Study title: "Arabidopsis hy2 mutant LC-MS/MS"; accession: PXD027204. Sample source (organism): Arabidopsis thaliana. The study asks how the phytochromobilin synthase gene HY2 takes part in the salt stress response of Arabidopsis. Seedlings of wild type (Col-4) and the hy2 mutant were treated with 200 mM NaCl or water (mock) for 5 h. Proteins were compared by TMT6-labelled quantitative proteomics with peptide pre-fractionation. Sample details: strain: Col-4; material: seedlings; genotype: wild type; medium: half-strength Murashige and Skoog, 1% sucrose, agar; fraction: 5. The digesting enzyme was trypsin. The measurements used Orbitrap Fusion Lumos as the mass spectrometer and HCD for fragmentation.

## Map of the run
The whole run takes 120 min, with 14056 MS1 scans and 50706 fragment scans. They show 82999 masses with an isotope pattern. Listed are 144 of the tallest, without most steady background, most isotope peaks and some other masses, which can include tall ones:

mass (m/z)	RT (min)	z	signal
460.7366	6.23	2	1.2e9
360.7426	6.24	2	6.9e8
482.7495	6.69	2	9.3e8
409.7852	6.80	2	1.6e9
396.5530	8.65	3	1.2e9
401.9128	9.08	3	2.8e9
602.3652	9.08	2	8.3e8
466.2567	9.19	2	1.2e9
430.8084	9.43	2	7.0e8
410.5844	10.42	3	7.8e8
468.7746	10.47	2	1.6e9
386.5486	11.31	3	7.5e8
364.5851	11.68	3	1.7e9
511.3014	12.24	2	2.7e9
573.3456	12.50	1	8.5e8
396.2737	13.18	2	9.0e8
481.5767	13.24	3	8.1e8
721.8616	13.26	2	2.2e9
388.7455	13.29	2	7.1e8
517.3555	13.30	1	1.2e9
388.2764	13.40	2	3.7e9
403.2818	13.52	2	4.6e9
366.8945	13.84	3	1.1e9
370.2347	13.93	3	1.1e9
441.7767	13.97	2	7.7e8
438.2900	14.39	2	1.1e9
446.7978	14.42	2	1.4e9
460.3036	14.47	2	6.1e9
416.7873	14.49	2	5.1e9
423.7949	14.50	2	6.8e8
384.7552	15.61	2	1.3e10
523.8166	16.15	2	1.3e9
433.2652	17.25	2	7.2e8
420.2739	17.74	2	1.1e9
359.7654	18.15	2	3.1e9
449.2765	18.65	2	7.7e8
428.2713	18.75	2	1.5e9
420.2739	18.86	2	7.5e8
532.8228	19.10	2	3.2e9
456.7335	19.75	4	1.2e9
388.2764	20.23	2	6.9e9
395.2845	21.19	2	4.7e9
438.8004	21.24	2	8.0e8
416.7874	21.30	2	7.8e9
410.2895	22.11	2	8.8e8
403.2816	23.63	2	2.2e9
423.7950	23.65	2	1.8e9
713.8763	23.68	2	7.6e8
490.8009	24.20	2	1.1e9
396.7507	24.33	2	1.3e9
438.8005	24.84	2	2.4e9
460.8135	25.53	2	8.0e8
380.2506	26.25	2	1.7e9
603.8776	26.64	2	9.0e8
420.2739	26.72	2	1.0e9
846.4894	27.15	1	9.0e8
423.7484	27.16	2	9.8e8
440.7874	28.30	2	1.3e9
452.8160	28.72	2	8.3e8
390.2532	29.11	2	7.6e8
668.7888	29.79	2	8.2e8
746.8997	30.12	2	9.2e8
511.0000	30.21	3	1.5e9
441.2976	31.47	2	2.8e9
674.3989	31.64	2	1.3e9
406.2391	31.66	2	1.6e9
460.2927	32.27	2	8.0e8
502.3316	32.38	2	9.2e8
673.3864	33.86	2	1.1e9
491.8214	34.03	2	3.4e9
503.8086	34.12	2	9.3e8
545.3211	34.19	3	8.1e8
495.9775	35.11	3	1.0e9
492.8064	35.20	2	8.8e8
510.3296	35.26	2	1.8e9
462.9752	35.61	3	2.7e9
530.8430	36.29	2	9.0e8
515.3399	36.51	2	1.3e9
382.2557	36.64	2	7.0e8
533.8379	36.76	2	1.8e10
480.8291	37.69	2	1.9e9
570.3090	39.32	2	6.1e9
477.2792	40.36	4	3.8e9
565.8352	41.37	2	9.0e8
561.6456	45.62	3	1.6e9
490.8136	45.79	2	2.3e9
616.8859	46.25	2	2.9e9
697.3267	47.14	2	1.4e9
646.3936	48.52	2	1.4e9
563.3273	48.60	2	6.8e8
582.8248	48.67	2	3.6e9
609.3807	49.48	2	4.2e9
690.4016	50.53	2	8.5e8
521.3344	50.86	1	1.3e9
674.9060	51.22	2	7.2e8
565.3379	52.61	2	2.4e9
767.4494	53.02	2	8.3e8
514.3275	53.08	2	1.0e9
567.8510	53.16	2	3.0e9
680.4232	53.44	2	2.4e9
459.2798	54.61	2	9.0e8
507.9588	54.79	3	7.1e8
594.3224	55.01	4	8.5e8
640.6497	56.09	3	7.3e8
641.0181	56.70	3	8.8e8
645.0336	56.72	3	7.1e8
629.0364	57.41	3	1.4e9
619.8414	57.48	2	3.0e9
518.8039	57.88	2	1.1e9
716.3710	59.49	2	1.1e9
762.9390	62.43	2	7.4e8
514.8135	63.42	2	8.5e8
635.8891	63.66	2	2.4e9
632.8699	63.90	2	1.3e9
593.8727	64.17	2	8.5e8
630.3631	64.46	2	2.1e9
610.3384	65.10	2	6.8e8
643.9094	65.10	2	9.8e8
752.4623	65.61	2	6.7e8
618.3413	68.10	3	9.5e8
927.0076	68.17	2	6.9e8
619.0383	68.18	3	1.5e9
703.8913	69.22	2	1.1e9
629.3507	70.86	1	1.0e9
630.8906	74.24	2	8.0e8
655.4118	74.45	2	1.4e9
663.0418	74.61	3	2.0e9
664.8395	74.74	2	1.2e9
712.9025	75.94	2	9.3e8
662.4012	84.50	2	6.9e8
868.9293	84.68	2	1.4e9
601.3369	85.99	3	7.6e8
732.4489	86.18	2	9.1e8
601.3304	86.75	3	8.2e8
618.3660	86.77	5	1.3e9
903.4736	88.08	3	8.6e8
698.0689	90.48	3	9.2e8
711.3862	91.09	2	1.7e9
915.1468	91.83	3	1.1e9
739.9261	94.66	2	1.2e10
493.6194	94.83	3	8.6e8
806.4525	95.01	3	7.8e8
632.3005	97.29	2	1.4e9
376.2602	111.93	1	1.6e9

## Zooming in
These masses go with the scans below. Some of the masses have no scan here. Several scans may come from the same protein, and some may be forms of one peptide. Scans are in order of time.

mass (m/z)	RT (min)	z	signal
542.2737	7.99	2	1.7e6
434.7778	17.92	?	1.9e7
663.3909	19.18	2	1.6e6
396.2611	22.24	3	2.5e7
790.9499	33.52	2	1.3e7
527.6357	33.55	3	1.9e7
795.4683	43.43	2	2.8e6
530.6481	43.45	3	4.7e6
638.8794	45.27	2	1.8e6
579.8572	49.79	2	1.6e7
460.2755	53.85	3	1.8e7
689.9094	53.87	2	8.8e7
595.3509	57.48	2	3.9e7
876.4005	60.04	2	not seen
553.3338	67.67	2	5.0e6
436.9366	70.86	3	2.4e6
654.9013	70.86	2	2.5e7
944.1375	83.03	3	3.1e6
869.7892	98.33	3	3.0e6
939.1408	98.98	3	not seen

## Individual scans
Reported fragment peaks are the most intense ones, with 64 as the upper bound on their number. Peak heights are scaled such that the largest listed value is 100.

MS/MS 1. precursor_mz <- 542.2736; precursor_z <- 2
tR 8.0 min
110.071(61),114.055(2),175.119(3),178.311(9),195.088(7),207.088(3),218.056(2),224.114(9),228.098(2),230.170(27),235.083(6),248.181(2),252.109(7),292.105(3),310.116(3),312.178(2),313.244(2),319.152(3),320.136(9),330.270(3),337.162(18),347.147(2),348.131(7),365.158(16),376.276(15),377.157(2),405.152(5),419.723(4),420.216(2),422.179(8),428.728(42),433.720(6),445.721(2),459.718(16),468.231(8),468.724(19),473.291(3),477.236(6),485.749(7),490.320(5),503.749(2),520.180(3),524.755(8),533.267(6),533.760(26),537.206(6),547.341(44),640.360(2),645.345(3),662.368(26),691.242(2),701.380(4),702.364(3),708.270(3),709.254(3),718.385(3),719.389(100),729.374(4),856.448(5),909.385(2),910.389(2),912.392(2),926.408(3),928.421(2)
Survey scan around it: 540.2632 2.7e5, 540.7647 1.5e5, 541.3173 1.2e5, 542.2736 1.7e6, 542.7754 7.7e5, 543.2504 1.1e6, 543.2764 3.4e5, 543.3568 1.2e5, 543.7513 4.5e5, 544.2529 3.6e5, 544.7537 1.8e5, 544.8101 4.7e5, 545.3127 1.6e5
Top candidate: (ac)-ANHGDGNK(tmt) 0.99
Protein: Uncharacterized protein (AXX17_At3g44550, A0A178V8C7)
Peaks accounted for:
110.071(61) <immonium H>,114.055(2) <b1>,175.119(3) <?>,178.311(9) <?>,195.088(7) <internal HG>,207.088(3) <?>,218.056(2) <?>,224.114(9) <internal NH-CO>,228.098(2) <b2>,230.170(27) <cleaved tag>,235.083(6) <?>,248.181(2) <?>,252.109(7) <internal NH>,292.105(3) <?>,310.116(3) <internal HGD>,312.178(2) <?>,313.244(2) <?>,319.152(3) <?>,320.136(9) <?>,330.270(3) <?>,337.162(18) <a3>,347.147(2) <b3-H2O>,348.131(7) <b3-NH3>,365.158(16) <b3>,376.276(15) <y1>,377.157(2) <?>,405.152(5) <b4-NH3>,419.723(4) <y6-H2O(2+)>,420.216(2) <y6-NH3(2+)>,422.179(8) <b4>,428.728(42) <y6(2+)>,433.720(6) <?>,445.721(2) <?>,459.718(16) <?>,468.231(8) <?>,468.724(19) <?>,473.291(3) <y2-NH3>,477.236(6) <y7-NH3(2+)>,485.749(7) <y7(2+)>,490.320(5) <y2>,503.749(2) <?>,520.180(3) <b5-NH3>,524.755(8) <?>,533.267(6) <parent-H2O(2+)>,533.760(26) <parent-NH3(2+)>,537.206(6) <b5>,547.341(44) <y3>,640.360(2) <?>,645.345(3) <y4-NH3>,662.368(26) <y4>,691.242(2) <b7-NH3>,701.380(4) <y5-H2O>,702.364(3) <y5-NH3>,708.270(3) <b7>,709.254(3) <?>,718.385(3) <?>,719.389(100) <y5>,729.374(4) <?>,856.448(5) <y6>,909.385(2) <?>,910.389(2) <?>,912.392(2) <?>,926.408(3) <?>,928.421(2) <?>

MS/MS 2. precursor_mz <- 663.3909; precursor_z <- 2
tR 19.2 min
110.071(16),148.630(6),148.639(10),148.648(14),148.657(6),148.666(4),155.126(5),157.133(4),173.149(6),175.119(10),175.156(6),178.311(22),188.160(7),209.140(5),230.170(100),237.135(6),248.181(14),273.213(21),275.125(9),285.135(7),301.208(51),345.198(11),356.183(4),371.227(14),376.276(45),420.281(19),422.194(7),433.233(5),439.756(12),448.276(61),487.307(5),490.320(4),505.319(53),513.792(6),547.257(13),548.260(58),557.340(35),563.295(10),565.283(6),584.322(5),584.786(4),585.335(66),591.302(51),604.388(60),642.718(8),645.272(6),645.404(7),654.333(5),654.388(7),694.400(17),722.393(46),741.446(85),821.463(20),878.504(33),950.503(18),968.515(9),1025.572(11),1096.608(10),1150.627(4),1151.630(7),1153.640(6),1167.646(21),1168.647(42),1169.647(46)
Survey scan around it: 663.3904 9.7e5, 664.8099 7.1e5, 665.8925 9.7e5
Top candidate: (tmt)-AFHHVEK(tmt) 0.99
Protein: Uncharacterized protein (AXX17_At3g44550, A0A178V8C7)
Peaks accounted for:
110.071(16) <immonium H>,148.630(6) <?>,148.639(10) <?>,148.648(14) <?>,148.657(6) <?>,148.666(4) <?>,155.126(5) <?>,157.133(4) <?>,173.149(6) <?>,175.119(10) <?>,175.156(6) <?>,178.311(22) <?>,188.160(7) <?>,209.140(5) <internal HV-CO>,230.170(100) <cleaved tag>,237.135(6) <internal HV>,248.181(14) <?>,273.213(21) <a1>,275.125(9) <internal HH>,285.135(7) <internal FH>,301.208(51) <b1>,345.198(11) <?>,356.183(4) <?>,371.227(14) <y4(2+)>,376.276(45) <y1>,420.281(19) <a2>,422.194(7) <internal FHH>,433.233(5) <?>,439.756(12) <y5(2+)>,448.276(61) <b2>,487.307(5) <y2-H2O>,490.320(4) <?>,505.319(53) <y2>,513.792(6) <?>,547.257(13) <?>,548.260(58) <?>,557.340(35) <a3>,563.295(10) <?>,565.283(6) <?>,584.322(5) <?>,584.786(4) <?>,585.335(66) <b3>,591.302(51) <?>,604.388(60) <y3>,642.718(8) <?>,645.272(6) <?>,645.404(7) <?>,654.333(5) <?>,654.388(7) <parent-H2O(2+)>,694.400(17) <a4>,722.393(46) <b4>,741.446(85) <y4>,821.463(20) <b5>,878.504(33) <y5>,950.503(18) <b6>,968.515(9) <?>,1025.572(11) <y6>,1096.608(10) <?>,1150.627(4) <?>,1151.630(7) <?>,1153.640(6) <?>,1167.646(21) <?>,1168.647(42) <?>,1169.647(46) <?>

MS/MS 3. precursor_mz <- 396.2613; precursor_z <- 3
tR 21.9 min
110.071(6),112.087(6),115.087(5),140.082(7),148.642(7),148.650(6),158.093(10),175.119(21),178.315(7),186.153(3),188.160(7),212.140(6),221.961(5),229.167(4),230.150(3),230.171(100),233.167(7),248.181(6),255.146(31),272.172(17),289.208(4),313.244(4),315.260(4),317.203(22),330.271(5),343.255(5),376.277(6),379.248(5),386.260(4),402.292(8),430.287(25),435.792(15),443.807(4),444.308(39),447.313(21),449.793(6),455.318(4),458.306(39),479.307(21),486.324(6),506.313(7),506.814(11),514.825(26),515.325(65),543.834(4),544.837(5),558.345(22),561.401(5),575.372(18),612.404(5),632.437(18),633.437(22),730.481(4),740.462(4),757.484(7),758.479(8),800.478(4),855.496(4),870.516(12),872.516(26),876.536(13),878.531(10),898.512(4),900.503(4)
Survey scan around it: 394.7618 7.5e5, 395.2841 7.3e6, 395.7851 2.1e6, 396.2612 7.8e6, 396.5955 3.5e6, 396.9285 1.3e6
Top candidate: (tmt)-SIK(tmt)AGPR 0.30; or something else 0.70
Protein: Kinesin-like protein KIN-14E (KIN14E, Q9FHN8), if the peptide is right
Peaks accounted for:
110.071(6) <?>,112.087(6) <immonium R-NH3>,115.087(5) <?>,140.082(7) <?>,148.642(7) <?>,148.650(6) <?>,158.093(10) <y1-NH3>,175.119(21) <y1>,178.315(7) <?>,186.153(3) <?>,188.160(7) <?>,212.140(6) <?>,221.961(5) <?>,229.167(4) <?>,230.150(3) <?>,230.171(100) <cleaved tag>,233.167(7) <?>,248.181(6) <?>,255.146(31) <y2-NH3>,272.172(17) <y2>,289.208(4) <a1>,313.244(4) <?>,315.260(4) <?>,317.203(22) <b1>,330.271(5) <?>,343.255(5) <?>,376.277(6) <?>,379.248(5) <y5(2+)>,386.260(4) <?>,402.292(8) <a2>,430.287(25) <b2>,435.792(15) <y6(2+)>,443.807(4) <?>,444.308(39) <?>,447.313(21) <?>,449.793(6) <b5-NH3(2+)>,455.318(4) <?>,458.306(39) <b5(2+)>,479.307(21) <?>,486.324(6) <internal K(tmt)AG>,506.313(7) <?>,506.814(11) <?>,514.825(26) <?>,515.325(65) <?>,543.834(4) <?>,544.837(5) <?>,558.345(22) <?>,561.401(5) <?>,575.372(18) <?>,612.404(5) <?>,632.437(18) <?>,633.437(22) <?>,730.481(4) <?>,740.462(4) <y5-NH3>,757.484(7) <y5>,758.479(8) <?>,800.478(4) <?>,855.496(4) <?>,870.516(12) <?>,872.516(26) <?>,876.536(13) <?>,878.531(10) <?>,898.512(4) <?>,900.503(4) <?>

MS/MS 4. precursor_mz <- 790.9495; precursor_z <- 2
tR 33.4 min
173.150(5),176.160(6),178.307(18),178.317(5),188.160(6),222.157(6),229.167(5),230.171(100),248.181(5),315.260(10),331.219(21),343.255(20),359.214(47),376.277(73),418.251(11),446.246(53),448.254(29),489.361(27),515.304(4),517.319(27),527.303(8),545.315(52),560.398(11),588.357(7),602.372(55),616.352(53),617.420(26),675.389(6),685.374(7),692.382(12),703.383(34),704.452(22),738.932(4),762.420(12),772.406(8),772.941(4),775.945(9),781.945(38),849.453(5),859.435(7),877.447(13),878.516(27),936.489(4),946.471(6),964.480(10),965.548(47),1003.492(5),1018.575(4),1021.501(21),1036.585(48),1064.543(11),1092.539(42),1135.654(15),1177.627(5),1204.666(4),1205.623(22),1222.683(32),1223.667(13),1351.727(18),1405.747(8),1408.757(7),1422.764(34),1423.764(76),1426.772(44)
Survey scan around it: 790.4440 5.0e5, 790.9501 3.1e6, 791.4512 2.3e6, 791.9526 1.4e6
Top candidate: (tmt)-ESVASSSSGALK(tmt) 0.99
Protein: Phospho-2-dehydro-3-deoxyheptonate aldolase 1, chloroplastic (DHS1, P29976)
Peaks accounted for:
173.150(5) <?>,176.160(6) <?>,178.307(18) <?>,178.317(5) <?>,188.160(6) <?>,222.157(6) <?>,229.167(5) <?>,230.171(100) <cleaved tag>,248.181(5) <?>,315.260(10) <?>,331.219(21) <a1>,343.255(20) <?>,359.214(47) <b1>,376.277(73) <y1>,418.251(11) <a2>,446.246(53) <b2>,448.254(29) <?>,489.361(27) <y2>,515.304(4) <?>,517.319(27) <a3>,527.303(8) <b3-H2O>,545.315(52) <b3>,560.398(11) <y3>,588.357(7) <a4>,602.372(55) <?>,616.352(53) <b4>,617.420(26) <y4>,675.389(6) <a5>,685.374(7) <b5-H2O>,692.382(12) <?>,703.383(34) <b5>,704.452(22) <y5>,738.932(4) <?>,762.420(12) <?>,772.406(8) <b6-H2O>,772.941(4) <?>,775.945(9) <?>,781.945(38) <parent-H2O(2+)>,849.453(5) <a7>,859.435(7) <b7-H2O>,877.447(13) <b7>,878.516(27) <y7>,936.489(4) <a8>,946.471(6) <b8-H2O>,964.480(10) <b8>,965.548(47) <y8>,1003.492(5) <b9-H2O>,1018.575(4) <y9-H2O>,1021.501(21) <b9>,1036.585(48) <y9>,1064.543(11) <a10>,1092.539(42) <b10>,1135.654(15) <y10>,1177.627(5) <a11>,1204.666(4) <y11-H2O>,1205.623(22) <b11>,1222.683(32) <y11>,1223.667(13) <?>,1351.727(18) <?>,1405.747(8) <?>,1408.757(7) <?>,1422.764(34) <?>,1423.764(76) <?>,1426.772(44) <?>

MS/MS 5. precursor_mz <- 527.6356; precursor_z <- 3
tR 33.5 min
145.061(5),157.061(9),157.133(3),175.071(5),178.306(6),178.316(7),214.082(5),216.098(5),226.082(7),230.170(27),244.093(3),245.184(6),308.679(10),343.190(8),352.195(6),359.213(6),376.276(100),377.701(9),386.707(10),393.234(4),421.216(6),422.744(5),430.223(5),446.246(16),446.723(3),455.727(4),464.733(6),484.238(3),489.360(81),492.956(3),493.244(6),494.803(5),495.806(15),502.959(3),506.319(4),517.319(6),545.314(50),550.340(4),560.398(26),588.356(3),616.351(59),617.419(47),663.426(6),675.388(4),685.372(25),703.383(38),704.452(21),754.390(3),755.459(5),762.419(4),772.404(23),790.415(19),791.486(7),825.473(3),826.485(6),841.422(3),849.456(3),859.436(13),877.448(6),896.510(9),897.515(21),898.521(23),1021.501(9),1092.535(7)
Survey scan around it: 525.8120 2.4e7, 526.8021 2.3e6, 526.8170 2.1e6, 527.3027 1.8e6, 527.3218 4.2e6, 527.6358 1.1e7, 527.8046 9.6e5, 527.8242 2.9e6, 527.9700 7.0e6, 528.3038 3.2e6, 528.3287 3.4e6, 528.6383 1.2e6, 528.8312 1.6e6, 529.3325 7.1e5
The same neutral mass as scan 4, in a different charge state and at about the same time. The peaks in common include that scan's b7, b9, b10, y1, y2, y3, y4 and y5.
Top candidate: (tmt)-ESVASSSSGALK(tmt) 0.99
Protein: Phospho-2-dehydro-3-deoxyheptonate aldolase 1, chloroplastic (DHS1, P29976)
Peaks accounted for:
145.061(5) <internal SG>,157.061(9) <internal SS-H2O>,157.133(3) <?>,175.071(5) <internal SS>,178.306(6) <?>,178.316(7) <?>,214.082(5) <?>,216.098(5) <internal SGA>,226.082(7) <?>,230.170(27) <cleaved tag>,244.093(3) <?>,245.184(6) <y2(2+)>,308.679(10) <?>,343.190(8) <?>,352.195(6) <?>,359.213(6) <b1>,376.276(100) <y1>,377.701(9) <?>,386.707(10) <?>,393.234(4) <?>,421.216(6) <?>,422.744(5) <?>,430.223(5) <?>,446.246(16) <b2>,446.723(3) <?>,455.727(4) <?>,464.733(6) <?>,484.238(3) <?>,489.360(81) <y2>,492.956(3) <?>,493.244(6) <?>,494.803(5) <?>,495.806(15) <?>,502.959(3) <?>,506.319(4) <?>,517.319(6) <a3>,545.314(50) <b3>,550.340(4) <?>,560.398(26) <y3>,588.356(3) <a4>,616.351(59) <b4>,617.419(47) <y4>,663.426(6) <?>,675.388(4) <a5>,685.372(25) <b5-H2O>,703.383(38) <b5>,704.452(21) <y5>,754.390(3) <?>,755.459(5) <?>,762.419(4) <a6>,772.404(23) <b6-H2O>,790.415(19) <b6>,791.486(7) <y6>,825.473(3) <?>,826.485(6) <?>,841.422(3) <?>,849.456(3) <a7>,859.436(13) <b7-H2O>,877.448(6) <b7>,896.510(9) <?>,897.515(21) <?>,898.521(23) <?>,1021.501(9) <b9>,1092.535(7) <b10>

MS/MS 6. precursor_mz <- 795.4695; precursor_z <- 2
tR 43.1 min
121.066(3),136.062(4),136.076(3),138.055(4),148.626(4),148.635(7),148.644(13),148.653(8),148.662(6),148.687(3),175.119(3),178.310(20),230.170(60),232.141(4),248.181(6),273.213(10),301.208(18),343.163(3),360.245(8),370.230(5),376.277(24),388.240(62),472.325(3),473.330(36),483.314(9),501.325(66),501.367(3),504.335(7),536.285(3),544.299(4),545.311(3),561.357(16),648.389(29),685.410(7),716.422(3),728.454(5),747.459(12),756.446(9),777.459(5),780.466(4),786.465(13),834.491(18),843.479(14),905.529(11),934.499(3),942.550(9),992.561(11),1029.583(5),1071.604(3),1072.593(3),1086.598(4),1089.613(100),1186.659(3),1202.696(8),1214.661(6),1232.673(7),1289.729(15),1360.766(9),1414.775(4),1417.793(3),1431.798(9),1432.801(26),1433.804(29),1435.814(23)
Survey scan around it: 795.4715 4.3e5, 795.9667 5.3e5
Top candidate: (tmt)-ASLPSASVSGQK(tmt) 0.99
Protein: Uncharacterized protein (AXX17_At3g44550, A0A178V8C7)
Peaks accounted for:
121.066(3) <?>,136.062(4) <?>,136.076(3) <?>,138.055(4) <?>,148.626(4) <?>,148.635(7) <?>,148.644(13) <?>,148.653(8) <?>,148.662(6) <?>,148.687(3) <?>,175.119(3) <?>,178.310(20) <?>,230.170(60) <cleaved tag>,232.141(4) <?>,248.181(6) <?>,273.213(10) <a1>,301.208(18) <b1>,343.163(3) <internal PSAS>,360.245(8) <a2>,370.230(5) <b2-H2O>,376.277(24) <y1>,388.240(62) <b2>,472.325(3) <?>,473.330(36) <a3>,483.314(9) <b3-H2O>,501.325(66) <b3>,501.367(3) <?>,504.335(7) <y2>,536.285(3) <?>,544.299(4) <?>,545.311(3) <y9(2+)>,561.357(16) <y3>,648.389(29) <y4>,685.410(7) <b5>,716.422(3) <?>,728.454(5) <a6>,747.459(12) <y5>,756.446(9) <b6>,777.459(5) <?>,780.466(4) <?>,786.465(13) <parent-H2O(2+)>,834.491(18) <y6>,843.479(14) <b7>,905.529(11) <y7>,934.499(3) <?>,942.550(9) <b8>,992.561(11) <y8>,1029.583(5) <b9>,1071.604(3) <y9-H2O>,1072.593(3) <y9-NH3>,1086.598(4) <b10>,1089.613(100) <y9>,1186.659(3) <a11>,1202.696(8) <y10>,1214.661(6) <b11>,1232.673(7) <?>,1289.729(15) <y11>,1360.766(9) <?>,1414.775(4) <?>,1417.793(3) <?>,1431.798(9) <?>,1432.801(26) <?>,1433.804(29) <?>,1435.814(23) <?>

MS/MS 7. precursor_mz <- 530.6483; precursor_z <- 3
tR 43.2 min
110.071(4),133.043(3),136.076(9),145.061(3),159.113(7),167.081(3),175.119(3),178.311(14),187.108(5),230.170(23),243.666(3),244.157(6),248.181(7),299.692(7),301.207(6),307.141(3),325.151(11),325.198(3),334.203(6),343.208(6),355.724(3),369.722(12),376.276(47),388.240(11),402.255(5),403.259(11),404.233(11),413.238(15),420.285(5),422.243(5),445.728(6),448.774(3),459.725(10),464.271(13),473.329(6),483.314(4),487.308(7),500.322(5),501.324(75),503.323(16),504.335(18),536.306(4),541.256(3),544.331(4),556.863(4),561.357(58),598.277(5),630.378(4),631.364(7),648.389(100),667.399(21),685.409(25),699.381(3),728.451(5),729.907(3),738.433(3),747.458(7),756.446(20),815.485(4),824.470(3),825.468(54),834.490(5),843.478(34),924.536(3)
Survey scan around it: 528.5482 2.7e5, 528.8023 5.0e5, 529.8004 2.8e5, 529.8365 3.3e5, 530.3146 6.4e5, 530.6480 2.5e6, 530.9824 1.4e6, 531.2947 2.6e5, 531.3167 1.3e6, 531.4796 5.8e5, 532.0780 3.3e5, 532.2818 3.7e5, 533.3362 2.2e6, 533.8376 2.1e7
Same neutral mass as scan 6, at another charge and at about the same time. The peaks in common include scan 6's b6, b7, y1, y2, y3, y4, y5 and y6.
Top candidate: (tmt)-ASLPSASVSGQK(tmt) 0.99
Protein: Uncharacterized protein (AXX17_At3g44550, A0A178V8C7)
Peaks accounted for:
110.071(4) <?>,133.043(3) <?>,136.076(9) <?>,145.061(3) <internal SG>,159.113(7) <internal SV-CO>,167.081(3) <?>,175.119(3) <?>,178.311(14) <?>,187.108(5) <internal SV>,230.170(23) <cleaved tag>,243.666(3) <?>,244.157(6) <y2-NH3(2+)>,248.181(7) <?>,299.692(7) <?>,301.207(6) <b1>,307.141(3) <?>,325.151(11) <?>,325.198(3) <?>,334.203(6) <?>,343.208(6) <?>,355.724(3) <?>,369.722(12) <?>,376.276(47) <y1>,388.240(11) <b2>,402.255(5) <?>,403.259(11) <?>,404.233(11) <?>,413.238(15) <?>,420.285(5) <?>,422.243(5) <?>,445.728(6) <?>,448.774(3) <?>,459.725(10) <?>,464.271(13) <?>,473.329(6) <a3>,483.314(4) <b3-H2O>,487.308(7) <y2-NH3>,500.322(5) <?>,501.324(75) <b3>,503.323(16) <?>,504.335(18) <y2>,536.306(4) <y9-H2O(2+)>,541.256(3) <?>,544.331(4) <y3-NH3>,556.863(4) <?>,561.357(58) <y3>,598.277(5) <?>,630.378(4) <y4-H2O>,631.364(7) <y4-NH3>,648.389(100) <y4>,667.399(21) <b5-H2O>,685.409(25) <b5>,699.381(3) <?>,728.451(5) <a6>,729.907(3) <?>,738.433(3) <b6-H2O>,747.458(7) <y5>,756.446(20) <b6>,815.485(4) <a7>,824.470(3) <?>,825.468(54) <b7-H2O>,834.490(5) <y6>,843.478(34) <b7>,924.536(3) <b8-H2O>

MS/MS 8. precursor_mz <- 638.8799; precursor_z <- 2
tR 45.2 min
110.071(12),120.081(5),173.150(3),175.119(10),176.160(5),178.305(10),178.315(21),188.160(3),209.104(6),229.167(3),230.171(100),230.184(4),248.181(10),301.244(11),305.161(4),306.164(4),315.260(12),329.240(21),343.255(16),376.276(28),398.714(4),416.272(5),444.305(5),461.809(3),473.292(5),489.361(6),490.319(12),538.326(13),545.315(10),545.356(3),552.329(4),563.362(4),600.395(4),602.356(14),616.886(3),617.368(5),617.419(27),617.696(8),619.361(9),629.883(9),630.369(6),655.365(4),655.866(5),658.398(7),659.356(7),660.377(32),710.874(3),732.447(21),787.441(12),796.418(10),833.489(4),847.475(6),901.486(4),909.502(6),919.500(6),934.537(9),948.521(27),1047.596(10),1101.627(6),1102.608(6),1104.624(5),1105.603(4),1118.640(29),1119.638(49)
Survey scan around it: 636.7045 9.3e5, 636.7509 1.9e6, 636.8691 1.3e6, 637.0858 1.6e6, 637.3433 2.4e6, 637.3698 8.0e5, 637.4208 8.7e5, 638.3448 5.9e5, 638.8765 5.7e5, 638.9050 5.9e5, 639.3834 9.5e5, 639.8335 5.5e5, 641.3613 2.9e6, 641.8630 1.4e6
Top candidate: (tmt)-VSELENK(tmt) 0.85; or something else 0.15
Protein: Kinesin-like protein KIN-14E (KIN14E, Q9FHN8)
Peaks accounted for:
110.071(12) <?>,120.081(5) <?>,173.150(3) <?>,175.119(10) <?>,176.160(5) <?>,178.305(10) <?>,178.315(21) <?>,188.160(3) <?>,209.104(6) <?>,229.167(3) <?>,230.171(100) <cleaved tag>,230.184(4) <?>,248.181(10) <?>,301.244(11) <a1>,305.161(4) <?>,306.164(4) <?>,315.260(12) <?>,329.240(21) <b1>,343.255(16) <?>,376.276(28) <y1>,398.714(4) <?>,416.272(5) <b2>,444.305(5) <?>,461.809(3) <?>,473.292(5) <y2-NH3>,489.361(6) <?>,490.319(12) <y2>,538.326(13) <?>,545.315(10) <b3>,545.356(3) <?>,552.329(4) <?>,563.362(4) <?>,600.395(4) <?>,602.356(14) <?>,616.886(3) <?>,617.368(5) <?>,617.419(27) <?>,617.696(8) <?>,619.361(9) <y3>,629.883(9) <?>,630.369(6) <parent-NH3(2+)>,655.365(4) <?>,655.866(5) <?>,658.398(7) <b4>,659.356(7) <?>,660.377(32) <?>,710.874(3) <?>,732.447(21) <y4>,787.441(12) <b5>,796.418(10) <?>,833.489(4) <?>,847.475(6) <?>,901.486(4) <b6>,909.502(6) <?>,919.500(6) <?>,934.537(9) <?>,948.521(27) <y6>,1047.596(10) <?>,1101.627(6) <?>,1102.608(6) <?>,1104.624(5) <?>,1105.603(4) <?>,1118.640(29) <?>,1119.638(49) <?>

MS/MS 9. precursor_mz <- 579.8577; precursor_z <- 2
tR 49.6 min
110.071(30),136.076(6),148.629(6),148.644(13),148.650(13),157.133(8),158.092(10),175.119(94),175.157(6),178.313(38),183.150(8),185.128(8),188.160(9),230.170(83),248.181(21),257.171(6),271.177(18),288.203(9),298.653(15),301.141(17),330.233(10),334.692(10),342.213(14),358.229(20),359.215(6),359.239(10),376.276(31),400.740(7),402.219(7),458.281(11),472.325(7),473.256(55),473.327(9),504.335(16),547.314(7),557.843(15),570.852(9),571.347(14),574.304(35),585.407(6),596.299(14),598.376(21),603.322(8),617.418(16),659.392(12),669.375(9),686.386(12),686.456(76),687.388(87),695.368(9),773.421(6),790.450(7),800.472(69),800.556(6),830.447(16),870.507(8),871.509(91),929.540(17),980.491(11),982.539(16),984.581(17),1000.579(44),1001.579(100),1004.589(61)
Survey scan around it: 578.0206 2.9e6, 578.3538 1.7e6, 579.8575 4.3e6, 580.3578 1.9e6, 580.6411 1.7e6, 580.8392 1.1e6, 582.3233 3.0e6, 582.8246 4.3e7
Top candidate: (tmt)-QDTIIAIR 0.99
Protein: Galactokinase (GAL1, Q9SEE5)
Peaks accounted for:
110.071(30) <?>,136.076(6) <?>,148.629(6) <?>,148.644(13) <?>,148.650(13) <?>,157.133(8) <internal IA-CO>,158.092(10) <y1-NH3>,175.119(94) <y1>,175.157(6) <?>,178.313(38) <?>,183.150(8) <?>,185.128(8) <internal IA>,188.160(9) <?>,230.170(83) <cleaved tag>,248.181(21) <?>,257.171(6) <?>,271.177(18) <y2-NH3>,288.203(9) <y2>,298.653(15) <?>,301.141(17) <?>,330.233(10) <a1>,334.692(10) <?>,342.213(14) <y3-NH3>,358.229(20) <b1>,359.215(6) <?>,359.239(10) <y3>,376.276(31) <?>,400.740(7) <?>,402.219(7) <?>,458.281(11) <?>,472.325(7) <y4>,473.256(55) <b2>,473.327(9) <?>,504.335(16) <?>,547.314(7) <?>,557.843(15) <?>,570.852(9) <parent-H2O(2+)>,571.347(14) <parent-NH3(2+)>,574.304(35) <b3>,585.407(6) <y5>,596.299(14) <?>,598.376(21) <?>,603.322(8) <?>,617.418(16) <?>,659.392(12) <a4>,669.375(9) <b4-H2O>,686.386(12) <?>,686.456(76) <y6>,687.388(87) <b4>,695.368(9) <?>,773.421(6) <?>,790.450(7) <?>,800.472(69) <b5>,800.556(6) <?>,830.447(16) <?>,870.507(8) <?>,871.509(91) <b6>,929.540(17) <?>,980.491(11) <?>,982.539(16) <?>,984.581(17) <?>,1000.579(44) <?>,1001.579(100) <?>,1004.589(61) <?>

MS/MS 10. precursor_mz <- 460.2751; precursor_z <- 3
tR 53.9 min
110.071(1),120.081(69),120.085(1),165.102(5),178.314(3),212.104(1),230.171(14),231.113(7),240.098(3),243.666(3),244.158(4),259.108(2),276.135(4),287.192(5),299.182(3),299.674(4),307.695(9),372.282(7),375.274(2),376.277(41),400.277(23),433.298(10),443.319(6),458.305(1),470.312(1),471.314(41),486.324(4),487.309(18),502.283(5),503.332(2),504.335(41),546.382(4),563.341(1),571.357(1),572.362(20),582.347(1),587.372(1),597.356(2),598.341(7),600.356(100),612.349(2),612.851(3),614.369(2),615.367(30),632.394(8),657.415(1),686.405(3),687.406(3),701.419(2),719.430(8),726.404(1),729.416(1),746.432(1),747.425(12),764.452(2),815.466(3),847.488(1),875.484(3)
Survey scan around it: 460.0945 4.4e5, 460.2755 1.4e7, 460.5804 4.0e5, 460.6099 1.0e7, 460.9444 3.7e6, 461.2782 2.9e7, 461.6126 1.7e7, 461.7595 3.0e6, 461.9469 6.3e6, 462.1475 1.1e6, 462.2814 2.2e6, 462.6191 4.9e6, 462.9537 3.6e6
Top candidate: (tmt)-GLAEFQQK(tmt) 0.99
Protein: ATP synthase subunit delta', mitochondrial (At5g47030, Q96252)
Peaks accounted for:
110.071(1) <?>,120.081(69) <immonium F>,120.085(1) <?>,165.102(5) <?>,178.314(3) <?>,212.104(1) <?>,230.171(14) <cleaved tag>,231.113(7) <?>,240.098(3) <?>,243.666(3) <?>,244.158(4) <y2-NH3(2+)>,259.108(2) <?>,276.135(4) <internal FQ>,287.192(5) <b1>,299.182(3) <?>,299.674(4) <?>,307.695(9) <?>,372.282(7) <a2>,375.274(2) <?>,376.277(41) <y1>,400.277(23) <b2>,433.298(10) <?>,443.319(6) <a3>,458.305(1) <?>,470.312(1) <?>,471.314(41) <b3>,486.324(4) <y2-H2O>,487.309(18) <y2-NH3>,502.283(5) <?>,503.332(2) <?>,504.335(41) <y2>,546.382(4) <?>,563.341(1) <?>,571.357(1) <?>,572.362(20) <a4>,582.347(1) <b4-H2O>,587.372(1) <?>,597.356(2) <?>,598.341(7) <?>,600.356(100) <b4>,612.349(2) <?>,612.851(3) <?>,614.369(2) <?>,615.367(30) <y3-NH3>,632.394(8) <y3>,657.415(1) <?>,686.405(3) <?>,687.406(3) <?>,701.419(2) <?>,719.430(8) <a5>,726.404(1) <?>,729.416(1) <b5-H2O>,746.432(1) <?>,747.425(12) <b5>,764.452(2) <?>,815.466(3) <?>,847.488(1) <a6>,875.484(3) <b6>

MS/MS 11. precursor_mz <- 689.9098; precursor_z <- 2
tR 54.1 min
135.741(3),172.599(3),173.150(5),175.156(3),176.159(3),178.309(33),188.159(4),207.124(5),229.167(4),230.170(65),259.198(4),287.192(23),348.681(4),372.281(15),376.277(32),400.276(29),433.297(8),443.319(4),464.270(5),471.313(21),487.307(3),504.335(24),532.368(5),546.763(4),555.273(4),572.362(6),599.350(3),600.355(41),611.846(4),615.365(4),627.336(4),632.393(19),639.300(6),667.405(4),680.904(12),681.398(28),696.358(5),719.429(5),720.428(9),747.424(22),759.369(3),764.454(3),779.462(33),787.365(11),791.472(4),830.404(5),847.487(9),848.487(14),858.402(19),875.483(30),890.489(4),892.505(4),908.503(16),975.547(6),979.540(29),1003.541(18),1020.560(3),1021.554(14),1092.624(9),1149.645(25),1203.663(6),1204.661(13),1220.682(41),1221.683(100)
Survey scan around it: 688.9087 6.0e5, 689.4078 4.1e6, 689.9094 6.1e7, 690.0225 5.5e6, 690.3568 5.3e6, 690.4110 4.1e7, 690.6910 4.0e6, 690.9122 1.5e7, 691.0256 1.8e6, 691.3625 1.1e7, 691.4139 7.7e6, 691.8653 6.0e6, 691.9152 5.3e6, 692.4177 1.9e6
The same neutral mass as scan 10, in a different charge state and at about the same time. Shared peaks include scan 10's b2, b3, b4, b5, b6, y1, y2 and y3.
Top candidate: (tmt)-GLAEFQQK(tmt) 0.99
Protein: ATP synthase subunit delta', mitochondrial (At5g47030, Q96252)
Peaks accounted for:
135.741(3) <?>,172.599(3) <?>,173.150(5) <?>,175.156(3) <?>,176.159(3) <?>,178.309(33) <?>,188.159(4) <?>,207.124(5) <?>,229.167(4) <?>,230.170(65) <cleaved tag>,259.198(4) <a1>,287.192(23) <b1>,348.681(4) <?>,372.281(15) <a2>,376.277(32) <y1>,400.276(29) <b2>,433.297(8) <?>,443.319(4) <a3>,464.270(5) <?>,471.313(21) <b3>,487.307(3) <y2-NH3>,504.335(24) <y2>,532.368(5) <?>,546.763(4) <?>,555.273(4) <?>,572.362(6) <a4>,599.350(3) <?>,600.355(41) <b4>,611.846(4) <?>,615.365(4) <y3-NH3>,627.336(4) <?>,632.393(19) <y3>,639.300(6) <?>,667.405(4) <?>,680.904(12) <parent-H2O(2+)>,681.398(28) <parent-NH3(2+)>,696.358(5) <?>,719.429(5) <a5>,720.428(9) <?>,747.424(22) <b5>,759.369(3) <?>,764.454(3) <?>,779.462(33) <y4>,787.365(11) <?>,791.472(4) <?>,830.404(5) <?>,847.487(9) <a6>,848.487(14) <?>,858.402(19) <?>,875.483(30) <b6>,890.489(4) <y5-H2O>,892.505(4) <?>,908.503(16) <y5>,975.547(6) <a7>,979.540(29) <y6>,1003.541(18) <b7>,1020.560(3) <?>,1021.554(14) <?>,1092.624(9) <y7>,1149.645(25) <?>,1203.663(6) <?>,1204.661(13) <?>,1220.682(41) <?>,1221.683(100) <?>

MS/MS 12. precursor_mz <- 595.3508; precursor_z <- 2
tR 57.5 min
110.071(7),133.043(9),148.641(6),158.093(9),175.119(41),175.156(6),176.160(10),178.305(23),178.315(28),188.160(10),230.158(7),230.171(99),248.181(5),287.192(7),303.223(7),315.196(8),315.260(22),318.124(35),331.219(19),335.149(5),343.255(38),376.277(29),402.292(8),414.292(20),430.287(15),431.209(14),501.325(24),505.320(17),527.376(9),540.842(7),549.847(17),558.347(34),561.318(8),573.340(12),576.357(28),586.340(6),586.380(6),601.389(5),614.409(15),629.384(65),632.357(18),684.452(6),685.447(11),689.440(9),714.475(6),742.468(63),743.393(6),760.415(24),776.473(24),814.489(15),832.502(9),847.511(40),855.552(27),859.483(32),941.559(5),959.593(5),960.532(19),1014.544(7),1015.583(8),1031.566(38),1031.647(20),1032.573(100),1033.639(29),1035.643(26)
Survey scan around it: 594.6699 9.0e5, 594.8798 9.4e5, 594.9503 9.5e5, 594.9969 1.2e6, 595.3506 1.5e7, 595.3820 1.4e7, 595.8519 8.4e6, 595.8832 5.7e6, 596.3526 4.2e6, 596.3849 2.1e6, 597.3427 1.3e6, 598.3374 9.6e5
Top candidate: (tmt)-TVQALLC(cam)R 0.99
Protein: ATP synthase protein MI25 (ATP4, Q04613)
Peaks accounted for:
110.071(7) <?>,133.043(9) <immonium C(cam)>,148.641(6) <?>,158.093(9) <y1-NH3>,175.119(41) <y1>,175.156(6) <?>,176.160(10) <?>,178.305(23) <?>,178.315(28) <?>,188.160(10) <?>,230.158(7) <?>,230.171(99) <cleaved tag>,248.181(5) <?>,287.192(7) <?>,303.223(7) <a1>,315.196(8) <?>,315.260(22) <?>,318.124(35) <y2-NH3>,331.219(19) <b1>,335.149(5) <y2>,343.255(38) <?>,376.277(29) <?>,402.292(8) <a2>,414.292(20) <?>,430.287(15) <b2>,431.209(14) <y3-NH3>,501.325(24) <?>,505.320(17) <?>,527.376(9) <?>,540.842(7) <?>,549.847(17) <?>,558.347(34) <b3>,561.318(8) <y4>,573.340(12) <?>,576.357(28) <?>,586.340(6) <parent-H2O(2+)>,586.380(6) <?>,601.389(5) <a4>,614.409(15) <?>,629.384(65) <b4>,632.357(18) <y5>,684.452(6) <?>,685.447(11) <?>,689.440(9) <?>,714.475(6) <a5>,742.468(63) <b5>,743.393(6) <y6-NH3>,760.415(24) <y6>,776.473(24) <?>,814.489(15) <?>,832.502(9) <?>,847.511(40) <?>,855.552(27) <b6>,859.483(32) <y7>,941.559(5) <?>,959.593(5) <?>,960.532(19) <?>,1014.544(7) <?>,1015.583(8) <b7>,1031.566(38) <?>,1031.647(20) <?>,1032.573(100) <?>,1033.639(29) <?>,1035.643(26) <?>

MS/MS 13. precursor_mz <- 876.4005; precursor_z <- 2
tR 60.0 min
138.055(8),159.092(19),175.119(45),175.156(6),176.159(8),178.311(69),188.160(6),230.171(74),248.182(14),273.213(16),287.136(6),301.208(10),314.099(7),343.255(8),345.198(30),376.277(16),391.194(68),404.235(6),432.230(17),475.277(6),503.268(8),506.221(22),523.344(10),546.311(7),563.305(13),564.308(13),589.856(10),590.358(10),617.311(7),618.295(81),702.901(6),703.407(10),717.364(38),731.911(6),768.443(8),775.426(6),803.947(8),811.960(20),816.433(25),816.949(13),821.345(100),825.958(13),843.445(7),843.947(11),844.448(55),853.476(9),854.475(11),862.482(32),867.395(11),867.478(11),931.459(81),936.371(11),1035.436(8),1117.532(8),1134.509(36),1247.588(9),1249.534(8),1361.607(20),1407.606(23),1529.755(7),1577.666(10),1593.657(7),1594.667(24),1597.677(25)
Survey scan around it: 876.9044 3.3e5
Top candidate: (tmt)-DSADVVDWEDSER 0.99
Protein: Uncharacterized protein (AXX17_At3g44550, A0A178V8C7)
Peaks accounted for:
138.055(8) <?>,159.092(19) <immonium W>,175.119(45) <y1>,175.156(6) <?>,176.159(8) <?>,178.311(69) <?>,188.160(6) <?>,230.171(74) <cleaved tag>,248.182(14) <?>,273.213(16) <?>,287.136(6) <y2-NH3>,301.208(10) <?>,314.099(7) <?>,343.255(8) <?>,345.198(30) <b1>,376.277(16) <?>,391.194(68) <y3>,404.235(6) <a2>,432.230(17) <b2>,475.277(6) <a3>,503.268(8) <b3>,506.221(22) <y4>,523.344(10) <?>,546.311(7) <?>,563.305(13) <?>,564.308(13) <?>,589.856(10) <?>,590.358(10) <?>,617.311(7) <?>,618.295(81) <b4>,702.901(6) <?>,703.407(10) <?>,717.364(38) <b5>,731.911(6) <?>,768.443(8) <?>,775.426(6) <?>,803.947(8) <?>,811.960(20) <?>,816.433(25) <b6>,816.949(13) <?>,821.345(100) <y6>,825.958(13) <?>,843.445(7) <?>,843.947(11) <?>,844.448(55) <?>,853.476(9) <?>,854.475(11) <?>,862.482(32) <?>,867.395(11) <parent-H2O(2+)>,867.478(11) <?>,931.459(81) <b7>,936.371(11) <y7>,1035.436(8) <y8>,1117.532(8) <b8>,1134.509(36) <y9>,1247.588(9) <?>,1249.534(8) <y10>,1361.607(20) <b10>,1407.606(23) <y12>,1529.755(7) <?>,1577.666(10) <?>,1593.657(7) <?>,1594.667(24) <?>,1597.677(25) <?>

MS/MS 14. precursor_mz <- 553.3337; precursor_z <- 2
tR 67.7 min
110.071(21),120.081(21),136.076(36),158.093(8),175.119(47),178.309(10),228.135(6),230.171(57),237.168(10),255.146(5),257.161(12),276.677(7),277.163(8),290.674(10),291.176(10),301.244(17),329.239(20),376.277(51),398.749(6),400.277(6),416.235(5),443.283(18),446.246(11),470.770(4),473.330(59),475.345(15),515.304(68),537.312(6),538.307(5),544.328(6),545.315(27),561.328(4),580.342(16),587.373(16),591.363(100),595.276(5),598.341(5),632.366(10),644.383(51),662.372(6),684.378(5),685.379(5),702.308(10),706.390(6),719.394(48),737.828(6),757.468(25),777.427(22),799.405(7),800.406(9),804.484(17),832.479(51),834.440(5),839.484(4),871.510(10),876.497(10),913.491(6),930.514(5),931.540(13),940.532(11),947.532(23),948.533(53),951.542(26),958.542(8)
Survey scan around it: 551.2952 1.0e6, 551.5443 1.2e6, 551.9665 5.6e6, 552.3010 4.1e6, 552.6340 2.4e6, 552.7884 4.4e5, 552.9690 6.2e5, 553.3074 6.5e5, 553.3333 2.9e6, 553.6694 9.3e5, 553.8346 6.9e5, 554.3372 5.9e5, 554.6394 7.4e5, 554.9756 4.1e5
Top candidate: (tmt)-VADFGLVR 0.99
Protein: Receptor protein kinase TMK1 (TMK1, P43298) (or a close relative)
Peaks accounted for:
110.071(21) <?>,120.081(21) <immonium F>,136.076(36) <?>,158.093(8) <y1-NH3>,175.119(47) <y1>,178.309(10) <?>,228.135(6) <?>,230.171(57) <cleaved tag>,237.168(10) <?>,255.146(5) <?>,257.161(12) <y2-NH3>,276.677(7) <?>,277.163(8) <?>,290.674(10) <?>,291.176(10) <?>,301.244(17) <a1>,329.239(20) <b1>,376.277(51) <?>,398.749(6) <?>,400.277(6) <b2>,416.235(5) <?>,443.283(18) <?>,446.246(11) <?>,470.770(4) <?>,473.330(59) <?>,475.345(15) <?>,515.304(68) <b3>,537.312(6) <?>,538.307(5) <?>,544.328(6) <parent-H2O(2+)>,545.315(27) <?>,561.328(4) <?>,580.342(16) <?>,587.373(16) <?>,591.363(100) <y5>,595.276(5) <?>,598.341(5) <?>,632.366(10) <?>,644.383(51) <?>,662.372(6) <b4>,684.378(5) <?>,685.379(5) <?>,702.308(10) <?>,706.390(6) <y6>,719.394(48) <b5>,737.828(6) <?>,757.468(25) <?>,777.427(22) <y7>,799.405(7) <?>,800.406(9) <?>,804.484(17) <a6>,832.479(51) <b6>,834.440(5) <?>,839.484(4) <?>,871.510(10) <?>,876.497(10) <?>,913.491(6) <?>,930.514(5) <?>,931.540(13) <b7>,940.532(11) <?>,947.532(23) <?>,948.533(53) <?>,951.542(26) <?>,958.542(8) <?>

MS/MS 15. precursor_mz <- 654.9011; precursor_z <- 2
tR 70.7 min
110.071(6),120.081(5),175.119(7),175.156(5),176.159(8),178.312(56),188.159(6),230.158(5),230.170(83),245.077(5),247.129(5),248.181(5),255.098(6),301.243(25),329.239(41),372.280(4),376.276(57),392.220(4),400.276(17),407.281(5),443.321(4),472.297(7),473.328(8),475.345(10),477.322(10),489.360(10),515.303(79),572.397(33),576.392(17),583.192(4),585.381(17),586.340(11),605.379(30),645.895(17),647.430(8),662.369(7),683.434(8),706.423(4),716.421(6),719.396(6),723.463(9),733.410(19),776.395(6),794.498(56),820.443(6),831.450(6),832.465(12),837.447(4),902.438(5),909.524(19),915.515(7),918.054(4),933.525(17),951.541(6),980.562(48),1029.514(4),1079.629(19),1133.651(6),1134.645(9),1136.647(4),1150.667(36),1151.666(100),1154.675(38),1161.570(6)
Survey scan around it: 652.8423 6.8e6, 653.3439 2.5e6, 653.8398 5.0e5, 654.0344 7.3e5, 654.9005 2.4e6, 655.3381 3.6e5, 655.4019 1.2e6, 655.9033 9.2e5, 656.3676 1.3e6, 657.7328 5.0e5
Top candidate: (tmt)-VADAFSIK(tmt) 0.99
Protein: Flavonol 7-O-rhamnosyltransferase (UGT89C1, Q9LNE6)
Peaks accounted for:
110.071(6) <?>,120.081(5) <immonium F>,175.119(7) <?>,175.156(5) <?>,176.159(8) <?>,178.312(56) <?>,188.159(6) <?>,230.158(5) <?>,230.170(83) <cleaved tag>,245.077(5) <?>,247.129(5) <?>,248.181(5) <?>,255.098(6) <?>,301.243(25) <a1>,329.239(41) <b1>,372.280(4) <a2>,376.276(57) <y1>,392.220(4) <?>,400.276(17) <b2>,407.281(5) <?>,443.321(4) <?>,472.297(7) <?>,473.328(8) <?>,475.345(10) <?>,477.322(10) <?>,489.360(10) <y2>,515.303(79) <b3>,572.397(33) <?>,576.392(17) <y3>,583.192(4) <?>,585.381(17) <?>,586.340(11) <b4>,605.379(30) <?>,645.895(17) <parent-H2O(2+)>,647.430(8) <?>,662.369(7) <?>,683.434(8) <?>,706.423(4) <?>,716.421(6) <?>,719.396(6) <?>,723.463(9) <y4>,733.410(19) <b5>,776.395(6) <?>,794.498(56) <y5>,820.443(6) <b6>,831.450(6) <?>,832.465(12) <?>,837.447(4) <?>,902.438(5) <?>,909.524(19) <y6>,915.515(7) <b7-H2O>,918.054(4) <?>,933.525(17) <b7>,951.541(6) <?>,980.562(48) <y7>,1029.514(4) <?>,1079.629(19) <?>,1133.651(6) <?>,1134.645(9) <?>,1136.647(4) <?>,1150.667(36) <?>,1151.666(100) <?>,1154.675(38) <?>,1161.570(6) <?>
Another precursor seems to contribute: (tmt)-EILMDESNVQPVK(tmt), 3+, precursor 654.03. Ions: b2 472.297, y2 475.345, y3 572.397, b3 585.381, b4 716.421, b5 831.450, b8 1161.570

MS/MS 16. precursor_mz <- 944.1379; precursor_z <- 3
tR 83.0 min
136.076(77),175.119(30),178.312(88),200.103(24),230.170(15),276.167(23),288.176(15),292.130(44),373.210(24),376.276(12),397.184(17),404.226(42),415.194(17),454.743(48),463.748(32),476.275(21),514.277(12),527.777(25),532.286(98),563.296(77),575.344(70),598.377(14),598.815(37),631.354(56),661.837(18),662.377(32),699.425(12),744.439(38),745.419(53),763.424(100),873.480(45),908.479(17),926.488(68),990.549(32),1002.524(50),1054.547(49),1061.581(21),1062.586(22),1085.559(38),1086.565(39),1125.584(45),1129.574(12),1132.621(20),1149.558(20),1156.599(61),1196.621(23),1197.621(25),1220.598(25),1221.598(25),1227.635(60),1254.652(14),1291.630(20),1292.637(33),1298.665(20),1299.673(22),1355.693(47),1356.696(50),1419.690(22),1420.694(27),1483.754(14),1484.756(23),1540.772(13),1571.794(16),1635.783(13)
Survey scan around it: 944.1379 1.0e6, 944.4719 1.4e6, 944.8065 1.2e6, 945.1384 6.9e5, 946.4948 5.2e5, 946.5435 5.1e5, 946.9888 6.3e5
Top candidate: (tmt)-M(ox)VVSTYQAASGAGAAAM(ox)EELVQQTR 0.99
Protein: aspartate-semialdehyde dehydrogenase (Q9LQU9)
Peaks accounted for:
136.076(77) <immonium Y>,175.119(30) <y1>,178.312(88) <?>,200.103(24) <internal QA>,230.170(15) <cleaved tag>,276.167(23) <y2>,288.176(15) <?>,292.130(44) <internal YQ>,373.210(24) <?>,376.276(12) <?>,397.184(17) <?>,404.226(42) <y3>,415.194(17) <?>,454.743(48) <?>,463.748(32) <?>,476.275(21) <b2>,514.277(12) <y4-H2O>,527.777(25) <?>,532.286(98) <y4>,563.296(77) <?>,575.344(70) <b3>,598.377(14) <b4-CH4SO>,598.815(37) <?>,631.354(56) <y5>,661.837(18) <?>,662.377(32) <b4>,699.425(12) <b5-CH4SO>,744.439(38) <y6>,745.419(53) <b5-H2O>,763.424(100) <b5>,873.480(45) <y7>,908.479(17) <b6-H2O>,926.488(68) <b6>,990.549(32) <b7-CH4SO>,1002.524(50) <y8>,1054.547(49) <b7>,1061.581(21) <b8-CH4SO>,1062.586(22) <b8-CH4SO isotope>,1085.559(38) <y9-CH4SO>,1086.565(39) <y9-CH4SO isotope>,1125.584(45) <b8>,1129.574(12) <?>,1132.621(20) <b9-CH4SO>,1149.558(20) <y9>,1156.599(61) <y10-CH4SO>,1196.621(23) <b9>,1197.621(25) <b9 isotope>,1220.598(25) <y10>,1221.598(25) <y10 isotope>,1227.635(60) <y11-CH4SO>,1254.652(14) <?>,1291.630(20) <y11>,1292.637(33) <?>,1298.665(20) <y12-CH4SO>,1299.673(22) <y12-CH4SO isotope>,1355.693(47) <y13-CH4SO>,1356.696(50) <y13-CH4SO isotope>,1419.690(22) <y13>,1420.694(27) <y13 isotope>,1483.754(14) <y15-CH4SO>,1484.756(23) <y15-CH4SO isotope>,1540.772(13) <?>,1571.794(16) <?>,1635.783(13) <?>

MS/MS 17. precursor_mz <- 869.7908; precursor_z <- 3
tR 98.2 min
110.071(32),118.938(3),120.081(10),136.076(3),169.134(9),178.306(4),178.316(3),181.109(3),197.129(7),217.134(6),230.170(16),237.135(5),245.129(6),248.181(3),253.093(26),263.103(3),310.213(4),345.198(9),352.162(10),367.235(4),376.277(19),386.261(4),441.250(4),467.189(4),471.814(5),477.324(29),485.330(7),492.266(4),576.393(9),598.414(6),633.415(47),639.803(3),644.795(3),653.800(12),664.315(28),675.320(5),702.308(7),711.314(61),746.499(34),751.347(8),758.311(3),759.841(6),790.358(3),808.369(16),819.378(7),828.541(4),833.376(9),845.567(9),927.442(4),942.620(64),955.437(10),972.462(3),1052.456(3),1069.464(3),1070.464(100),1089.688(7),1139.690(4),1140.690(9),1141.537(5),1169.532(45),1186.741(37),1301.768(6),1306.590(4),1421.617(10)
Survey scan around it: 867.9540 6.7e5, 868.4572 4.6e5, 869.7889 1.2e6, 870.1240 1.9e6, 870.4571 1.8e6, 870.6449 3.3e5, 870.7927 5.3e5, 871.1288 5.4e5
Top candidate: (tmt)-DFGDSGFDVHDPFPVLGVTK(tmt) 0.99
Protein: Uncharacterized protein (AXX17_At3g44550, A0A178V8C7)
Peaks accounted for:
110.071(32) <immonium H>,118.938(3) <?>,120.081(10) <immonium F>,136.076(3) <?>,169.134(9) <internal PV-CO>,178.306(4) <?>,178.316(3) <?>,181.109(3) <?>,197.129(7) <internal PV>,217.134(6) <internal PF-CO>,230.170(16) <cleaved tag>,237.135(5) <internal VH>,245.129(6) <internal PF>,248.181(3) <?>,253.093(26) <internal HD>,263.103(3) <internal FD>,310.213(4) <internal PVL>,345.198(9) <b1>,352.162(10) <internal DVH>,367.235(4) <internal PVLG>,376.277(19) <y1>,386.261(4) <?>,441.250(4) <internal PFPV>,467.189(4) <internal DVHD>,471.814(5) <y7(2+)>,477.324(29) <y2>,485.330(7) <?>,492.266(4) <b2>,576.393(9) <y3>,598.414(6) <?>,633.415(47) <y4>,639.803(3) <?>,644.795(3) <b10-H2O(2+)>,653.800(12) <b10(2+)>,664.315(28) <b4>,675.320(5) <?>,702.308(7) <b11-H2O(2+)>,711.314(61) <b11(2+)>,746.499(34) <y5>,751.347(8) <b5>,758.311(3) <?>,759.841(6) <b12(2+)>,790.358(3) <b6-H2O>,808.369(16) <b6>,819.378(7) <?>,828.541(4) <y6-NH3>,833.376(9) <b13(2+)>,845.567(9) <y6>,927.442(4) <a7>,942.620(64) <y7>,955.437(10) <b7>,972.462(3) <?>,1052.456(3) <b8-H2O>,1069.464(3) <?>,1070.464(100) <b8>,1089.688(7) <y8>,1139.690(4) <?>,1140.690(9) <?>,1141.537(5) <a9>,1169.532(45) <b9>,1186.741(37) <y9>,1301.768(6) <y10>,1306.590(4) <b10>,1421.617(10) <b11>

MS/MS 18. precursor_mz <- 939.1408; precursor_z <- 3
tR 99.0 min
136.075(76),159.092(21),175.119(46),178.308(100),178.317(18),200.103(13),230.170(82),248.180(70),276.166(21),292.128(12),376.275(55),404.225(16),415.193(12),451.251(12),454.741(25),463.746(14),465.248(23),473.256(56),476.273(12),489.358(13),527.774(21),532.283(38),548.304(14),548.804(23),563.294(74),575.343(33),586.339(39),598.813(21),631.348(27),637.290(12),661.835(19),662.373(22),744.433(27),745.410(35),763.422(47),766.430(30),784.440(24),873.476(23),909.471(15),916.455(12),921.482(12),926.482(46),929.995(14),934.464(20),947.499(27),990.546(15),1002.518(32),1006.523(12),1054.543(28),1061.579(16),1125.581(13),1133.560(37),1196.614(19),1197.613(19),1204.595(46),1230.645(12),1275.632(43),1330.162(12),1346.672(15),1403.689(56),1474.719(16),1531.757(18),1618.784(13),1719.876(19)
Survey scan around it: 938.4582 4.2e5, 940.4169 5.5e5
Top candidate: (tmt)-M(ox)VVSTYQAASGAGAAAMEELVQQTR as its M+1 isotope 0.99
Protein: aspartate-semialdehyde dehydrogenase (Q9LQU9)
Peaks accounted for:
136.075(76) <immonium Y>,159.092(21) <?>,175.119(46) <y1>,178.308(100) <?>,178.317(18) <?>,200.103(13) <internal QA>,230.170(82) <cleaved tag>,248.180(70) <?>,276.166(21) <y2>,292.128(12) <internal YQ>,376.275(55) <?>,404.225(16) <y3>,415.193(12) <?>,451.251(12) <?>,454.741(25) <?>,463.746(14) <?>,465.248(23) <?>,473.256(56) <?>,476.273(12) <b2>,489.358(13) <?>,527.774(21) <?>,532.283(38) <y4>,548.304(14) <?>,548.804(23) <?>,563.294(74) <?>,575.343(33) <b3>,586.339(39) <?>,598.813(21) <?>,631.348(27) <y5>,637.290(12) <?>,661.835(19) <?>,662.373(22) <b4>,744.433(27) <y6>,745.410(35) <b5-H2O>,763.422(47) <b5>,766.430(30) <?>,784.440(24) <?>,873.476(23) <y7>,909.471(15) <?>,916.455(12) <?>,921.482(12) <?>,926.482(46) <b6>,929.995(14) <?>,934.464(20) <?>,947.499(27) <?>,990.546(15) <b7-CH4SO>,1002.518(32) <y8>,1006.523(12) <?>,1054.543(28) <b7>,1061.579(16) <b8-CH4SO>,1125.581(13) <b8>,1133.560(37) <y9>,1196.614(19) <b9>,1197.613(19) <b9 isotope>,1204.595(46) <y10>,1230.645(12) <?>,1275.632(43) <y11>,1330.162(12) <?>,1346.672(15) <y12>,1403.689(56) <y13>,1474.719(16) <y14>,1531.757(18) <y15>,1618.784(13) <y16>,1719.876(19) <?>

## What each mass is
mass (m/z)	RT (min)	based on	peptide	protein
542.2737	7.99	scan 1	(ac)-ANHGDGNK(tmt)	Uncharacterized protein (A0A178V8C7)
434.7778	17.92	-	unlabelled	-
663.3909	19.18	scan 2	(tmt)-AFHHVEK(tmt)	Uncharacterized protein (A0A178V8C7)
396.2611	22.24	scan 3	(tmt)-SIK(tmt)AGPR (only a guess)	KIN14E, if the peptide is right
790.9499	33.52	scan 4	(tmt)-ESVASSSSGALK(tmt)	DHS1
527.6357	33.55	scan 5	(tmt)-ESVASSSSGALK(tmt)	DHS1
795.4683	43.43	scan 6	(tmt)-ASLPSASVSGQK(tmt)	Uncharacterized protein (A0A178V8C7)
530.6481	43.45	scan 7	(tmt)-ASLPSASVSGQK(tmt)	Uncharacterized protein (A0A178V8C7)
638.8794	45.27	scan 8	(tmt)-VSELENK(tmt)	KIN14E
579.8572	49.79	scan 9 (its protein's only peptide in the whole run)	(tmt)-QDTIIAIR	GAL1 (rests on one peptide)
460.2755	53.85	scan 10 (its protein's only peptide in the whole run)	(tmt)-GLAEFQQK(tmt)	At5g47030 (rests on one peptide)
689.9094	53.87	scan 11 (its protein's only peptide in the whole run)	(tmt)-GLAEFQQK(tmt)	At5g47030 (rests on one peptide)
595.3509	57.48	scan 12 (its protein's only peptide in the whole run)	(tmt)-TVQALLC(cam)R	ATP4 (rests on one peptide)
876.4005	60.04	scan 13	(tmt)-DSADVVDWEDSER	Uncharacterized protein (A0A178V8C7)
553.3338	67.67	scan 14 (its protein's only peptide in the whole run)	(tmt)-VADFGLVR	TMK1 (or a close relative) (rests on one peptide)
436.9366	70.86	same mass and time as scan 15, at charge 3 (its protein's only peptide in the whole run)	(tmt)-VADAFSIK(tmt)	UGT89C1 (rests on one peptide)
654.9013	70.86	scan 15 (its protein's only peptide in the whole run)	(tmt)-VADAFSIK(tmt)	UGT89C1 (rests on one peptide)
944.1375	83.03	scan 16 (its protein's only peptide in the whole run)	(tmt)-M(ox)VVSTYQAASGAGAAAM(ox)EELVQQTR	aspartate-semialdehyde dehydrogenase (Q9LQU9) (rests on one peptide)
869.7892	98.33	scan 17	(tmt)-DFGDSGFDVHDPFPVLGVTK(tmt)	Uncharacterized protein (A0A178V8C7)
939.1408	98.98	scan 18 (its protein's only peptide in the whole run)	(tmt)-M(ox)VVSTYQAASGAGAAAMEELVQQTR as its M+1 isotope	aspartate-semialdehyde dehydrogenase (Q9LQU9) (rests on one peptide)

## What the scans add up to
- Scans 1, 2, 6, 7, 13 and 17: 5 peptides of Uncharacterized protein (AXX17_At3g44550, A0A178V8C7). These scans cover residues 11-18, 167-173, 187-198, 469-488 and 645-657 of its 2221 residues.